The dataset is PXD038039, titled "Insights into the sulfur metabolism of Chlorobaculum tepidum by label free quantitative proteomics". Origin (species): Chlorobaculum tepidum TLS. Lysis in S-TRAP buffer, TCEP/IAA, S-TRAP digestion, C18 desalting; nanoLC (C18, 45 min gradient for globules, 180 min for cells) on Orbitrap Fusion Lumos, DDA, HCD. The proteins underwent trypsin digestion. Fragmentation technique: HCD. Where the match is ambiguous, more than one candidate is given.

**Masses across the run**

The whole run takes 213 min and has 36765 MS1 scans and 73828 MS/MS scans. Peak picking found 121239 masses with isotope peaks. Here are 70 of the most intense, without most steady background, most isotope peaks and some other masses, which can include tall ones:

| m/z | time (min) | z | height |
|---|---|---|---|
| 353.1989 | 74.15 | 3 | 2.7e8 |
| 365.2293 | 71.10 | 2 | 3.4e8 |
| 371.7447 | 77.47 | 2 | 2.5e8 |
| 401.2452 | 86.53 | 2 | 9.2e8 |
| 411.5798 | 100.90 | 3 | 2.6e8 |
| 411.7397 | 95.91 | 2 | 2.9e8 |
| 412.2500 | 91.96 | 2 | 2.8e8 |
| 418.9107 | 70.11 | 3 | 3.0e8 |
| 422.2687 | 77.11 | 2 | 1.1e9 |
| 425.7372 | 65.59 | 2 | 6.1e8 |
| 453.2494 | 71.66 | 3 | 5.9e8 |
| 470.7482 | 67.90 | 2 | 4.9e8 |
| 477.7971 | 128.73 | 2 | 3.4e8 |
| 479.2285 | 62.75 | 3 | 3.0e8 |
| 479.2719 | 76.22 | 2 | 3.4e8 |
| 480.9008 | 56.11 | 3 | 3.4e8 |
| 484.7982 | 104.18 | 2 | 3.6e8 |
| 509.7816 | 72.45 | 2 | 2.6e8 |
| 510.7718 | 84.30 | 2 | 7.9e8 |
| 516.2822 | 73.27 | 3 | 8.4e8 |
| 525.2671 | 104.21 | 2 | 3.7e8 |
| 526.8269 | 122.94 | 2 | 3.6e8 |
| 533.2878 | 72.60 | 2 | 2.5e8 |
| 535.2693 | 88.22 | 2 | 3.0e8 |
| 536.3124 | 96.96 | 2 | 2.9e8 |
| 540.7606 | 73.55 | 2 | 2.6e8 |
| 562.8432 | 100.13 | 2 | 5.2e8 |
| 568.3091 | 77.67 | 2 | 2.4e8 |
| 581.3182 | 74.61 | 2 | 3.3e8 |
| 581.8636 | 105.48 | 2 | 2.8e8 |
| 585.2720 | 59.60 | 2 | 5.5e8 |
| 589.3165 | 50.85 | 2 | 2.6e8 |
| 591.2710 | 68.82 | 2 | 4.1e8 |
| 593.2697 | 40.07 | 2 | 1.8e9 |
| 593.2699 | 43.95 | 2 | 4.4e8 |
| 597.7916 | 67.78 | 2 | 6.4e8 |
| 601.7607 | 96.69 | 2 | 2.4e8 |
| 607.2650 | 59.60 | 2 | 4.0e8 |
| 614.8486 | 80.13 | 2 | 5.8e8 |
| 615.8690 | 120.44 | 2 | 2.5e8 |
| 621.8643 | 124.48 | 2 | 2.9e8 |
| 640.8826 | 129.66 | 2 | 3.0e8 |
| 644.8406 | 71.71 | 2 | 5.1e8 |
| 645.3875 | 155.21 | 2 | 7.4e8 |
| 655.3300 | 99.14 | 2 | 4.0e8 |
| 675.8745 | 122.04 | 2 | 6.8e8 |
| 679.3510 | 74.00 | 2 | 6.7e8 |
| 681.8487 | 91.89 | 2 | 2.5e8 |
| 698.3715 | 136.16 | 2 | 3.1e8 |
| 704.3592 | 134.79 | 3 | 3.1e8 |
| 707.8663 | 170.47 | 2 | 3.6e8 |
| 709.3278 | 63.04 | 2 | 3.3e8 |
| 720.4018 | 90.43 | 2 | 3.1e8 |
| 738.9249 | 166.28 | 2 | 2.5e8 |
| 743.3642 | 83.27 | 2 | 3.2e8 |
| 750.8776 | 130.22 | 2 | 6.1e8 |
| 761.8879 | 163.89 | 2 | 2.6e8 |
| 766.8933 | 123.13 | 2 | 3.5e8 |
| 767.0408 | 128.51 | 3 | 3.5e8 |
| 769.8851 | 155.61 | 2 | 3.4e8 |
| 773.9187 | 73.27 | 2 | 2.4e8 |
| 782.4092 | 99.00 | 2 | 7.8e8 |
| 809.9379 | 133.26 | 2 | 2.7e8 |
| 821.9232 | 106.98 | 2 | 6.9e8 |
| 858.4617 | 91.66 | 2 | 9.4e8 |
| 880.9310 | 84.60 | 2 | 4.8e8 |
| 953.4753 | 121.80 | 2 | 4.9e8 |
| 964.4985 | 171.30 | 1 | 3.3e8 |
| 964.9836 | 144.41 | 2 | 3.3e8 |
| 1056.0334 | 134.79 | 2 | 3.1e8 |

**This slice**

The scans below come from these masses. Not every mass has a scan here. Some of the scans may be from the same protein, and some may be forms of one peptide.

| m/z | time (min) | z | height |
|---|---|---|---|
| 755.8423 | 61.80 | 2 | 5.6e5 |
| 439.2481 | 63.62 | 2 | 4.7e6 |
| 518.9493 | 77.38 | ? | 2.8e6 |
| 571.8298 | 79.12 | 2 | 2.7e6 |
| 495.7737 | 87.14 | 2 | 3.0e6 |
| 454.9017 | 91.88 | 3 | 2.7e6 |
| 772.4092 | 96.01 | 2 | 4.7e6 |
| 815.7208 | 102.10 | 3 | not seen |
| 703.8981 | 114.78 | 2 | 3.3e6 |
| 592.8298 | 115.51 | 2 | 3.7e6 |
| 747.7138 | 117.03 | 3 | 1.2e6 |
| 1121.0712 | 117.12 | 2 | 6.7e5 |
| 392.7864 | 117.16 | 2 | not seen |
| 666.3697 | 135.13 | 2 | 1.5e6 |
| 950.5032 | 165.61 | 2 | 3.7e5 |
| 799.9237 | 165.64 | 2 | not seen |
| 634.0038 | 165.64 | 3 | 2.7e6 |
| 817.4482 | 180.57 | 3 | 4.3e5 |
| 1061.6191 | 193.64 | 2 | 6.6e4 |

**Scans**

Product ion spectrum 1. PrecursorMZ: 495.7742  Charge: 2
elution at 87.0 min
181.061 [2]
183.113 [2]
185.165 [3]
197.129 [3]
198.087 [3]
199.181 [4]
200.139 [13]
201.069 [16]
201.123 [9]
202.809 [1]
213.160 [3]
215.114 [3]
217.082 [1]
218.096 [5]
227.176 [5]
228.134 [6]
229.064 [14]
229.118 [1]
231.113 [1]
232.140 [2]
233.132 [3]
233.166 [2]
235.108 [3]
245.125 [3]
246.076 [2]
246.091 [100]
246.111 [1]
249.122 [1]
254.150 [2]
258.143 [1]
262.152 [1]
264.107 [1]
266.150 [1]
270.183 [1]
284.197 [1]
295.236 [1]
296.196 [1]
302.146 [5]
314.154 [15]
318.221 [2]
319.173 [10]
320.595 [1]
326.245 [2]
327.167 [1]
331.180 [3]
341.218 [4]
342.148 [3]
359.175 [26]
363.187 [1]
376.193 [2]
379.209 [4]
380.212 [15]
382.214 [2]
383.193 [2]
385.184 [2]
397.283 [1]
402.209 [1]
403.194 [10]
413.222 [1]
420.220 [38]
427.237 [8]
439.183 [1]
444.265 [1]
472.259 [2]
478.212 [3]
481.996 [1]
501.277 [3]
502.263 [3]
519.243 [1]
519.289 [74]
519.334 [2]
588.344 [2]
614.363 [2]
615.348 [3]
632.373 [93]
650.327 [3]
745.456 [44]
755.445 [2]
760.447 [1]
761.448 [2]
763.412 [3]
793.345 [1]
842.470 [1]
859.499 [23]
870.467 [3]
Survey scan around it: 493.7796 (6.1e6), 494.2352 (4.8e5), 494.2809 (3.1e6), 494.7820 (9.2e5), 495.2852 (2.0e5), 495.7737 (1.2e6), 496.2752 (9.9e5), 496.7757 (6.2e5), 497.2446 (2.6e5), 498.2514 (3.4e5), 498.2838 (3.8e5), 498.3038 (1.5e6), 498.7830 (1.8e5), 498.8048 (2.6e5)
Top hit: MNILVTGSR
Match confidence: very strong
Protein: dTDP-4-dehydrorhamnose reductase (rfbD, Q8KFL9)
Peak identities:
262.152	y2 +SR
319.173	y3 +G
420.220	y4 +T
519.289	y5 +V
632.373	y6 +L
745.456	y7 +I
859.499	y8 +N
246.091	b2 +MN
359.175	b3 +I
472.259	b4 +L
245.125	y2-NH3
302.146	y3-NH3
402.209	y4-H2O
403.194	y4-NH3
501.277	y5-H2O
502.263	y5-NH3
614.363	y6-H2O
615.348	y6-NH3
842.470	y8-NH3
229.064	b2-NH3
342.148	b3-NH3
218.096	a2
331.180	a3
444.265	a4
183.113	int. VT-H2O
185.165	int. LV-CO
199.181	int. IL-CO
200.139	int. NI-CO
201.123	int. VT
213.160	int. LV
227.176	int. IL
228.134	int. NI
258.143	int. VTG
326.245	int. ILV
341.218	int. NIL

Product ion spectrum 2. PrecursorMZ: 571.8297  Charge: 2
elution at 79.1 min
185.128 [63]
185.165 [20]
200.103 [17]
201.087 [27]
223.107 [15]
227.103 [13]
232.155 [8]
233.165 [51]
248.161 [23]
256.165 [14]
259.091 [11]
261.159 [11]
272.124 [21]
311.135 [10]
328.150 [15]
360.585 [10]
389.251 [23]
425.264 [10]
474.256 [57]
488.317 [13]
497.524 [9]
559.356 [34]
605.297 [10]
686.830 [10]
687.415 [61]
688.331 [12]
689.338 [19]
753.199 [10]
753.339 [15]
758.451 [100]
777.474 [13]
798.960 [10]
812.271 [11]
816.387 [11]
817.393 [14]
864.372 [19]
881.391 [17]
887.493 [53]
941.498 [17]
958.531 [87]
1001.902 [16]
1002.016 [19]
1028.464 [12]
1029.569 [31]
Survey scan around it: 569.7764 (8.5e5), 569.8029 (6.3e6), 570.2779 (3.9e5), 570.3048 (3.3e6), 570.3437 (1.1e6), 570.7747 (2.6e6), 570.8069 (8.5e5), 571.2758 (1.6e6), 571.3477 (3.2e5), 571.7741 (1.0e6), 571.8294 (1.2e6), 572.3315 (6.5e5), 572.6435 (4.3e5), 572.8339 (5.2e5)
Top hit: LAAEAQAVTLR
Match confidence: very strong
Protein: ThiH protein (thiH, Q8KEJ2)
Peak identities:
389.251	y3 +TLR
488.317	y4 +V
559.356	y5 +A
687.415	y6 +Q
758.451	y7 +A
887.493	y8 +E
958.531	y9 +A
1029.569	y10 +A
185.128	b2 +LA
256.165	b3 +A
941.498	y9-NH3
200.103	int. AQ
201.087	int. AE
272.124	int. AAE

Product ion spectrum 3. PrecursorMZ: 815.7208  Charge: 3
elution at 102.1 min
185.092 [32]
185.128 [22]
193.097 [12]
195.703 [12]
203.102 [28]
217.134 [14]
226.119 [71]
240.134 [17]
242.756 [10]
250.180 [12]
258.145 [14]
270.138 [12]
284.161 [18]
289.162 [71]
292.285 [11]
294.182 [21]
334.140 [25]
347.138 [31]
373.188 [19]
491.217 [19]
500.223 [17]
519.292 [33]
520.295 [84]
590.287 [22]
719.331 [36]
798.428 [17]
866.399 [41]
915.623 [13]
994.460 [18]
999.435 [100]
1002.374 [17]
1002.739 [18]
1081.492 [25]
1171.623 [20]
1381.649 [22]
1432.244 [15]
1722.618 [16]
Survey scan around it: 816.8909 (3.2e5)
Top hit: TTVGGYVEKETAGASQFEVSDNR
Match confidence: strong
Protein: ThiH protein (thiH, Q8KEJ2)
Peak identities:
289.162	y2 +NR
491.217	y4 +SD
590.287	y5 +V
719.331	y6 +E
866.399	y7 +F
994.460	y8 +Q
1081.492	y9 +S
1381.649	y13
203.102	b2 +TT
185.092	b2-H2O
284.161	b3-H2O
240.134	int. TVG-H2O
258.145	int. TVG

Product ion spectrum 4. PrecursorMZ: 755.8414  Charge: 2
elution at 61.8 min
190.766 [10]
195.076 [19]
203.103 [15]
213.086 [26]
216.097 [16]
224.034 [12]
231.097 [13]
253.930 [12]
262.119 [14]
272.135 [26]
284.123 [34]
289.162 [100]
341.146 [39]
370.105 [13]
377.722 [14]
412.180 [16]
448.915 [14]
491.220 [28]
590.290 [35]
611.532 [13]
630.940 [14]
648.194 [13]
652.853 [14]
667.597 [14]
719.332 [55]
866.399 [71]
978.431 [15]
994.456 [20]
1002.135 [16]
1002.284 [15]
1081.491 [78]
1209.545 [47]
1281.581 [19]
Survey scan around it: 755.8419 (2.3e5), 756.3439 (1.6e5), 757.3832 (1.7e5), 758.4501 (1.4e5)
Compared with scan 3, this peptide measures about 934.47 Da lighter. The peaks in common include scan 3's y2, y4, y5, y6, y7, y8 and y9.
Top hit: ETAGASQFEVSDNR
Match confidence: very strong
Protein: ThiH protein (thiH, Q8KEJ2)
Peak identities:
289.162	y2 +NR
491.220	y4 +SD
590.290	y5 +V
719.332	y6 +E
866.399	y7 +F
994.456	y8 +Q
1081.491	y9 +S
1209.545	y11 +GA
231.097	b2 +ET
272.135	y2-NH3
213.086	b2-H2O
284.123	b3-H2O
341.146	b4-H2O
412.180	b5-H2O
203.103	a2
216.097	int. SQ

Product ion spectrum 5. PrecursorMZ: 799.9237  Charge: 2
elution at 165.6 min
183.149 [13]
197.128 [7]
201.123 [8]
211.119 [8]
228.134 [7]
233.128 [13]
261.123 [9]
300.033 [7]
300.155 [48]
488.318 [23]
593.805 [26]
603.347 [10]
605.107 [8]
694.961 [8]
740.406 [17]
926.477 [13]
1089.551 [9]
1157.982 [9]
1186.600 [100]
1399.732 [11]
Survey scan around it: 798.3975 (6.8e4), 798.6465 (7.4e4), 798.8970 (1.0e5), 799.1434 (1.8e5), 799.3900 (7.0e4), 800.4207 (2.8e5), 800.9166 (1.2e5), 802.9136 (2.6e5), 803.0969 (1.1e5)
Top hit: GLEIPYWHDSLLR
Match confidence: very strong
Protein: dTDP-4-dehydrorhamnose reductase (rfbD, Q8KFL9)
Peak identities:
488.318	y4
603.347	y5 +D
740.406	y6 +H
926.477	y7 +W
1089.551	y8 +Y
1186.600	y9 +P
593.805	y9++
300.155	b3 +GLE
201.123	int. SL
233.128	int. PY-CO
261.123	int. PY

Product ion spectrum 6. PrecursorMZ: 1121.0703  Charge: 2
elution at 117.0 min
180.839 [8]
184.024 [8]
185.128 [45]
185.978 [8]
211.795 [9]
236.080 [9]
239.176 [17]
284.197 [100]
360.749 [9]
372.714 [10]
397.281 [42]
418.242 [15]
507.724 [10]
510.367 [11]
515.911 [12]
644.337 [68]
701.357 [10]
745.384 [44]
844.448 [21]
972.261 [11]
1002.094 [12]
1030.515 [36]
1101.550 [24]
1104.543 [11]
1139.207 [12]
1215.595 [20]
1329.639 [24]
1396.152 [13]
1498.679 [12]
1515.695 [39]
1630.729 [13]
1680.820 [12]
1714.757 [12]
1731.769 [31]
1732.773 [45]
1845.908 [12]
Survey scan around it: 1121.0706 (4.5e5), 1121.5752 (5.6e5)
Top hit: ALVLITDGENNAGEVTPETAAR
Match confidence: very strong
Protein: VWFA domain-containing protein (CT2278, Q8KA90)
Peak identities:
418.242	y4
644.337	y6 +PE
745.384	y7 +T
844.448	y8 +V
1030.515	y10 +GE
1101.550	y11 +A
1215.595	y12 +N
1329.639	y13 +N
1515.695	y15 +GE
1630.729	y16 +D
1731.769	y17 +T
185.128	b2 +AL
284.197	b3 +V
397.281	b4 +L
510.367	b5 +I
1498.679	y15-NH3
1714.757	y17-NH3
1732.773	y17 13C

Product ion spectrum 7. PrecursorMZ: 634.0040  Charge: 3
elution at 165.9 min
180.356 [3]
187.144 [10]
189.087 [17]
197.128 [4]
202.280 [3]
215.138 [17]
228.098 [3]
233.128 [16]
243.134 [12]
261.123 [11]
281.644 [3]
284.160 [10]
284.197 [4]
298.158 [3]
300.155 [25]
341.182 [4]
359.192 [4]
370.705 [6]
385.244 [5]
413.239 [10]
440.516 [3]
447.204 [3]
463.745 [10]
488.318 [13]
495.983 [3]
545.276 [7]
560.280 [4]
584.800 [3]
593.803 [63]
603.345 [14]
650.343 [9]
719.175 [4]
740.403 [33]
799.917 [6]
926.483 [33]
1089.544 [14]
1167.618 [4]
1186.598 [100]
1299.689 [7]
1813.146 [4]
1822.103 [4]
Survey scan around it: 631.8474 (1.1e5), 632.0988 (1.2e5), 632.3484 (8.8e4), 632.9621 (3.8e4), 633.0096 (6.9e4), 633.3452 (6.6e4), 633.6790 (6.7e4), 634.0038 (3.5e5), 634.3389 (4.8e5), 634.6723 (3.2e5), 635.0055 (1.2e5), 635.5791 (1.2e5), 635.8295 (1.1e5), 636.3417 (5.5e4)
Against scan 5, this peptide measures about 301.16 Da heavier. Shared peaks include scan 5's y4, y5, y6, y7, y8, y9 and y9++.
Top hit: STLGLEIPYWHDSLLR
Match confidence: very strong
Protein: dTDP-4-dehydrorhamnose reductase (rfbD, Q8KFL9)
Peak identities:
488.318	y4
603.345	y5 +D
740.403	y6 +H
370.705	y6++
926.483	y7 +W
463.745	y7++
1089.544	y8 +Y
545.276	y8++
1186.598	y9 +P
593.803	y9++
1299.689	y10 +I
650.343	y10++
799.917	y13++ +GLE
189.087	b2 +ST
359.192	b4 +LG
584.800	y9-H2O++
284.160	b3-H2O
341.182	b4-H2O
187.144	int. TL-CO
197.128	int. TL-H2O
215.138	int. TL
233.128	int. PY-CO
243.134	int. LE
261.123	int. PY
284.197	int. LGL
300.155	int. GLE
385.244	int. TLGL
413.239	int. LGLE
447.204	int. PYW

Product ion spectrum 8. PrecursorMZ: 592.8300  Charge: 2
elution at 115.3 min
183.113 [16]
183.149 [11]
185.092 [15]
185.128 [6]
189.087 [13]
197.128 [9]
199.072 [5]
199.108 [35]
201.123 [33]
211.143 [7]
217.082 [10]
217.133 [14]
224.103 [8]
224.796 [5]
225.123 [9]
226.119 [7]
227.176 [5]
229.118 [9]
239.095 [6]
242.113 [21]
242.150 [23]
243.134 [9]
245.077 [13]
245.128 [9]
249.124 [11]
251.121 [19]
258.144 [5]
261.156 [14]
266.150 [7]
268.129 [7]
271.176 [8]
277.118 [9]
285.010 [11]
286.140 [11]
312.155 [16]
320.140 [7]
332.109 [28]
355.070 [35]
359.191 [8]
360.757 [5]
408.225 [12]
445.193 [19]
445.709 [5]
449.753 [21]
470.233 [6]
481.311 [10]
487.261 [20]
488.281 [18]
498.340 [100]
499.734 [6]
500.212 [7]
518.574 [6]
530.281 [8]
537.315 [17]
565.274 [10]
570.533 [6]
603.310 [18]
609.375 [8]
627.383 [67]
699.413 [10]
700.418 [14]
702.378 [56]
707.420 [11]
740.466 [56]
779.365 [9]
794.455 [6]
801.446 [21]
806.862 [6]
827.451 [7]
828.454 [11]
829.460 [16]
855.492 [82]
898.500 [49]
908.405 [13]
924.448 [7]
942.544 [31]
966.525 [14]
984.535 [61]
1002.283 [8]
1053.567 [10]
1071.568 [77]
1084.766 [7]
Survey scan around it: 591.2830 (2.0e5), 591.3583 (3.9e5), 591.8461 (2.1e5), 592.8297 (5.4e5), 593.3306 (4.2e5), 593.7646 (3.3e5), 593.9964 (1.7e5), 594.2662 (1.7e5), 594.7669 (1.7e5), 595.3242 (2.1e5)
Top hit: LSEDIEPLLR
Match confidence: very strong
Protein: ThiH protein (thiH, Q8KEJ2)
Peak identities:
498.340	y4
627.383	y5 +E
740.466	y6 +I
855.492	y7 +D
984.535	y8 +E
1071.568	y9 +S
201.123	b2 +LS
445.193	b4 +ED
271.176	y2-NH3
481.311	y4-NH3
609.375	y5-H2O
966.525	y8-H2O
183.113	b2-H2O
312.155	b3-H2O
332.109	int. SED

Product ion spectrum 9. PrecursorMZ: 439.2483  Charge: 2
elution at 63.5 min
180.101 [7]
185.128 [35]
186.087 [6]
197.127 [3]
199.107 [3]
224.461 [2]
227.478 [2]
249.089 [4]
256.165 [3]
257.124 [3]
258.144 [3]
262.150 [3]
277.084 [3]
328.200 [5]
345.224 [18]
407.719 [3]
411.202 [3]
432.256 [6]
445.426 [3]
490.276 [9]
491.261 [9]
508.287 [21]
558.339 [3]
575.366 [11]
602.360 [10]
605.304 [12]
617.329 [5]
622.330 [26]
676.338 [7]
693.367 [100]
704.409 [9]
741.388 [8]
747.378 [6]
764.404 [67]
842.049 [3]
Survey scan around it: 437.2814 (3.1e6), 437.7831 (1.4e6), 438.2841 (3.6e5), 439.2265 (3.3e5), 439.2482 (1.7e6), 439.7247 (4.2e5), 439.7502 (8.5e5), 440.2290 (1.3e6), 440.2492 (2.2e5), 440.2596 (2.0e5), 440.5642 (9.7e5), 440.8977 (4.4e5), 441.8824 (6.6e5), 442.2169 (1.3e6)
Top hit: LAANYGIR
Match confidence: very strong
Protein: VWFA domain-containing protein (CT2278, Q8KA90)
Peak identities:
345.224	y3 +GIR
508.287	y4 +Y
622.330	y5 +N
693.367	y6 +A
764.404	y7 +A
185.128	b2 +LA
256.165	b3 +A
328.200	y3-NH3
490.276	y4-H2O
491.261	y4-NH3
605.304	y5-NH3
676.338	y6-NH3
747.378	y7-NH3
186.087	int. AN
257.124	int. AAN

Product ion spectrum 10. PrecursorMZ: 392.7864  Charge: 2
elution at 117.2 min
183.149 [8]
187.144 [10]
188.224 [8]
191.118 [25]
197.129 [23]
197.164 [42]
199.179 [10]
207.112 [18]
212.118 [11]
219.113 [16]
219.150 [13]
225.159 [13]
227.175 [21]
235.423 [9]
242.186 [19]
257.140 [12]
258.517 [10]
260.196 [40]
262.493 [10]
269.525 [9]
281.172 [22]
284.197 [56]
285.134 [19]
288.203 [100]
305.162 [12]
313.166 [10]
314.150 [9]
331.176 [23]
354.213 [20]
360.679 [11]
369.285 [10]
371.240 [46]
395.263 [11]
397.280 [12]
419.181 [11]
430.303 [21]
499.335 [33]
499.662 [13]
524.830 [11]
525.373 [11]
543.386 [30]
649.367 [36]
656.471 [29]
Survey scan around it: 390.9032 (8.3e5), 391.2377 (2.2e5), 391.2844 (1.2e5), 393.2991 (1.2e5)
Top hit: KLLGILK
Match confidence: strong
Protein: Chloride channel, putative (CT1391, Q8KCM3)
Peak identities:
260.196	y2 +LK
430.303	y4 +GI
543.386	y5 +L
656.471	y6 +L
242.186	b2 +KL
525.373	b5 +LGI
225.159	b2-NH3
395.263	b4-NH3

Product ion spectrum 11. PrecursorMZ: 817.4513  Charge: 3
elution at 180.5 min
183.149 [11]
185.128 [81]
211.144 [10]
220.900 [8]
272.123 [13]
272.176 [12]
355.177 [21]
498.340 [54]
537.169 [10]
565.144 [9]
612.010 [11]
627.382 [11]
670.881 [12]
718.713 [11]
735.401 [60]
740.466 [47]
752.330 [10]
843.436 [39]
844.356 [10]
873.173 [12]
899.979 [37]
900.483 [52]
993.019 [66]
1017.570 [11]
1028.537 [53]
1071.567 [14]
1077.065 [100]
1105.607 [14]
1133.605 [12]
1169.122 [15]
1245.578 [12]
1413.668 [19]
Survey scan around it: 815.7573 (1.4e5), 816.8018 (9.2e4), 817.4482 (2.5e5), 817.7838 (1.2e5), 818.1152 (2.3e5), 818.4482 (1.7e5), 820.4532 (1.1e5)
Against scan 8, the neutral mass is about 1265.69 Da heavier. Recurring here: scan 8's y4, y5, y6 and y9.
Top hit: IALPAWLTDERLSEDIEPLLR
Match confidence: very strong
Protein: ThiH protein (thiH, Q8KEJ2)
Peak identities:
498.340	y4
627.382	y5 +E
740.466	y6 +I
1071.567	y9 +SED
670.881	y11++ +RL
735.401	y12++ +E
843.436	y14++ +TD
899.979	y15++ +L
993.019	y16++ +W
1028.537	y17++ +A
1077.065	y18++ +P
1133.605	y19++ +L
1169.122	y20++ +A
185.128	b2 +IA
183.149	int. LP-CO
211.144	int. LP
355.177	int. PAW
900.483	y15++ 13C

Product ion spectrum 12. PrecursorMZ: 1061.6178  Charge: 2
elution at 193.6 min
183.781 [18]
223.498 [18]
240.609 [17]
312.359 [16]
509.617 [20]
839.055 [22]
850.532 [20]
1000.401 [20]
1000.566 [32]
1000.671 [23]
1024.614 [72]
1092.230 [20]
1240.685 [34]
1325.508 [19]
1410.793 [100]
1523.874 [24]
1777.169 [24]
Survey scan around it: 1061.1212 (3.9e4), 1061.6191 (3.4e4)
Top hit: SVGIGALLGLSEPVGEALAVLR isolated at M+1
Match confidence: weak
Protein: ThiH protein (thiH, Q8KEJ2), if the peptide is right
Peak identities:
1024.614	y10
1240.685	y12 +SE
1410.793	y14 +GL
1523.874	y15 +L

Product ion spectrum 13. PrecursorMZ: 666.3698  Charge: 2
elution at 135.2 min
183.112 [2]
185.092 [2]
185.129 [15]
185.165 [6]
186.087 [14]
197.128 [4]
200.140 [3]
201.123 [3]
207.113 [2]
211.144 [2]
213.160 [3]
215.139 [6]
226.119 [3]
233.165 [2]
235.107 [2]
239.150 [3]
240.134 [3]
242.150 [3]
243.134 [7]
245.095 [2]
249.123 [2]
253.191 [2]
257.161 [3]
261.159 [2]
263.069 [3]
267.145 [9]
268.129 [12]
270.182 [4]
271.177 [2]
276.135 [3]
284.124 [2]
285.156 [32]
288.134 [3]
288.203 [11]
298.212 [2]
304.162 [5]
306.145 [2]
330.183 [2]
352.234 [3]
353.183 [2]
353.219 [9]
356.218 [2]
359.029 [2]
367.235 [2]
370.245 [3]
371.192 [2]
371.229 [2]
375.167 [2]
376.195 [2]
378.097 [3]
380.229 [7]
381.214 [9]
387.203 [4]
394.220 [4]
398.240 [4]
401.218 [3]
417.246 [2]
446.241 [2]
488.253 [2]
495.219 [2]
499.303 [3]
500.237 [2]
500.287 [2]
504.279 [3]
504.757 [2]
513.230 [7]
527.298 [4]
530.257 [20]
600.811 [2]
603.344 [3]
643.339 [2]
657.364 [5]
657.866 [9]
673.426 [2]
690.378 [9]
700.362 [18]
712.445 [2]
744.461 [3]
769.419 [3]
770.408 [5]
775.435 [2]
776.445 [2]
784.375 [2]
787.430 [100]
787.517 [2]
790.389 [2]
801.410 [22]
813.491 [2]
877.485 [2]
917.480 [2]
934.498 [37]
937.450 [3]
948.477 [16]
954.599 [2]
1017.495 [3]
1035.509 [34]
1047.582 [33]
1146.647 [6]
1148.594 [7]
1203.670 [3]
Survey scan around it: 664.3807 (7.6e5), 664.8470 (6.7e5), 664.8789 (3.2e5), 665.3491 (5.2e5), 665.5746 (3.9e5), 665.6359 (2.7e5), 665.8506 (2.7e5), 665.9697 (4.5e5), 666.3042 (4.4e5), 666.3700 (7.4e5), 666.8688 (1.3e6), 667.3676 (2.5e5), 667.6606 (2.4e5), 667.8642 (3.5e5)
Top hit: QGVLFPSVSELR
Match confidence: very strong
Protein: VWFA domain-containing protein (CT2278, Q8KA90)
Peak identities:
288.203	y2 +LR
417.246	y3 +E
504.279	y4 +S
603.344	y5 +V
690.378	y6 +S
787.430	y7 +P
394.220	y7++
934.498	y8 +F
1047.582	y9 +L
1146.647	y10 +V
1203.670	y11 +G
186.087	b2 +QG
285.156	b3 +V
398.240	b4 +L
271.177	y2-NH3
769.419	y7-H2O
770.408	y7-NH3
917.480	y8-NH3
267.145	b3-H2O
268.129	b3-NH3
380.229	b4-H2O
381.214	b4-NH3
527.298	b5-H2O
257.161	a3
370.245	a4
657.364	precursor-H2O++
185.092	int. PS
185.165	int. VL-CO
213.160	int. VL
215.139	int. EL-CO
233.165	int. LF-CO
243.134	int. EL
261.159	int. LF
270.182	int. GVL
371.192	int. PSVS
500.237	int. PSVSE
Looks chimeric with: ALLSFTGIPEER, charge 2, m/z 666.86; its peaks: b2 185.129, b3 298.212, y2 304.162, y4 530.257, y5 643.339, y6 700.362, y7 801.410, y8 948.477, y9 1035.509, y10 1148.594

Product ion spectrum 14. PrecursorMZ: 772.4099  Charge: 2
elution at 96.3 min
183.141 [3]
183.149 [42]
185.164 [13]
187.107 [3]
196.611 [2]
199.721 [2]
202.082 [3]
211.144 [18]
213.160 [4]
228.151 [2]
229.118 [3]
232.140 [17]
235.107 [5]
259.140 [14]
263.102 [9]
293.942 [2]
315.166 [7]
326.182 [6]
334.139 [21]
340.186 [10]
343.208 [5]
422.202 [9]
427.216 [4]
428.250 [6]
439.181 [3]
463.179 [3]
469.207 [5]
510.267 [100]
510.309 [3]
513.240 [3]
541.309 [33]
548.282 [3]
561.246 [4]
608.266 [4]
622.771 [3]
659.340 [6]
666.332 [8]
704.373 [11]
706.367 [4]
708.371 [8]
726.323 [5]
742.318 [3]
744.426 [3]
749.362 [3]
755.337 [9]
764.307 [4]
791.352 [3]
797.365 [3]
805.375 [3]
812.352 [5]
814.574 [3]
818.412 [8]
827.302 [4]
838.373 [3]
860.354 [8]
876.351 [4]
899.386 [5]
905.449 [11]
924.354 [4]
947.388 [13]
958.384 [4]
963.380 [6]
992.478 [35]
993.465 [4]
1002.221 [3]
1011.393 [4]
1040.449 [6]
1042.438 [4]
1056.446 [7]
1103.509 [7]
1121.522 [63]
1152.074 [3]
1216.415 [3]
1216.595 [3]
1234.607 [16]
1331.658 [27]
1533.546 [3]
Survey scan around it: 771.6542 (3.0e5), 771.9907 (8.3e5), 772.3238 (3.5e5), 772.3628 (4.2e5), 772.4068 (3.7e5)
Top hit: VLPIESSNYPTPAR
Match confidence: very strong
Protein: dTDP-4-dehydrorhamnose reductase (rfbD, Q8KFL9)
Peak identities:
343.208	y3 +PAR
541.309	y5 +PT
704.373	y6 +Y
818.412	y7 +N
905.449	y8 +S
992.478	y9 +S
1121.522	y10 +E
1234.607	y11 +I
1331.658	y12 +P
666.332	y12++
213.160	b2 +VL
326.182	y3-NH3
1103.509	y10-H2O
1216.595	y11-H2O
185.164	a2
340.186	int. PIE
427.216	int. PIES
Looks chimeric with: M(ox)AVSHAEAGADFVSPSDM(ox)MDGR, charge 3, m/z 771.66; its peaks: y2 232.140, b7 742.318, y7 827.302, y8 924.354, b11 1056.446

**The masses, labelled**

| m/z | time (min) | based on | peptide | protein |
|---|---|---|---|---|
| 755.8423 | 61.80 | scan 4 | ETAGASQFEVSDNR | thiH |
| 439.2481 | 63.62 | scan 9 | LAANYGIR | VWFA domain-containing protein (Q8KA90) |
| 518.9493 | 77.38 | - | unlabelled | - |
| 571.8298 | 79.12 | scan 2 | LAAEAQAVTLR | thiH |
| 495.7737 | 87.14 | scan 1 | MNILVTGSR | rfbD |
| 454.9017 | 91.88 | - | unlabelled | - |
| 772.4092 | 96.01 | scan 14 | VLPIESSNYPTPAR | rfbD |
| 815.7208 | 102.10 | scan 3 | TTVGGYVEKETAGASQFEVSDNR | thiH |
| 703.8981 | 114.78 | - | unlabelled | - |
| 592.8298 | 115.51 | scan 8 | LSEDIEPLLR | thiH |
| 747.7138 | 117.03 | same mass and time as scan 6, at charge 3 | ALVLITDGENNAGEVTPETAAR | VWFA domain-containing protein (Q8KA90) |
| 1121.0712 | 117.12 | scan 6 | ALVLITDGENNAGEVTPETAAR | VWFA domain-containing protein (Q8KA90) |
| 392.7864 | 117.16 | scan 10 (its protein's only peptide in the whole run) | KLLGILK | Chloride channel, putative (Q8KCM3) (rests on one peptide) |
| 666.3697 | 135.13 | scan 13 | QGVLFPSVSELR | VWFA domain-containing protein (Q8KA90) |
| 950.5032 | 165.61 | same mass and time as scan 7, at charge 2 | STLGLEIPYWHDSLLR | rfbD |
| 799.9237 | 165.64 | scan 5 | GLEIPYWHDSLLR | rfbD |
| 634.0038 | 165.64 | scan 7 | STLGLEIPYWHDSLLR | rfbD |
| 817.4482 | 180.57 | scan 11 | IALPAWLTDERLSEDIEPLLR | thiH |
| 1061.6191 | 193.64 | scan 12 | SVGIGALLGLSEPVGEALAVLR isolated at M+1 (uncertain) | thiH, if the peptide is right |

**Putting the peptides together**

- Scans 1, 5, 7 and 14: 4 peptides of dTDP-4-dehydrorhamnose reductase (rfbD, Q8KFL9). These scans cover residues 1-9, 238-251 and 265-280 of its 292 residues.
- Scans 2, 3, 4, 8 and 11: 5 peptides of ThiH protein (thiH, Q8KEJ2). These scans cover residues 2-22, 32-42 and 298-320 of its 355 residues. Scan 12 may belong here too.
- Scans 6, 9 and 13: 3 peptides of VWFA domain-containing protein (CT2278, Q8KA90). These scans cover residues 41-52 and 201-230 of its 332 residues.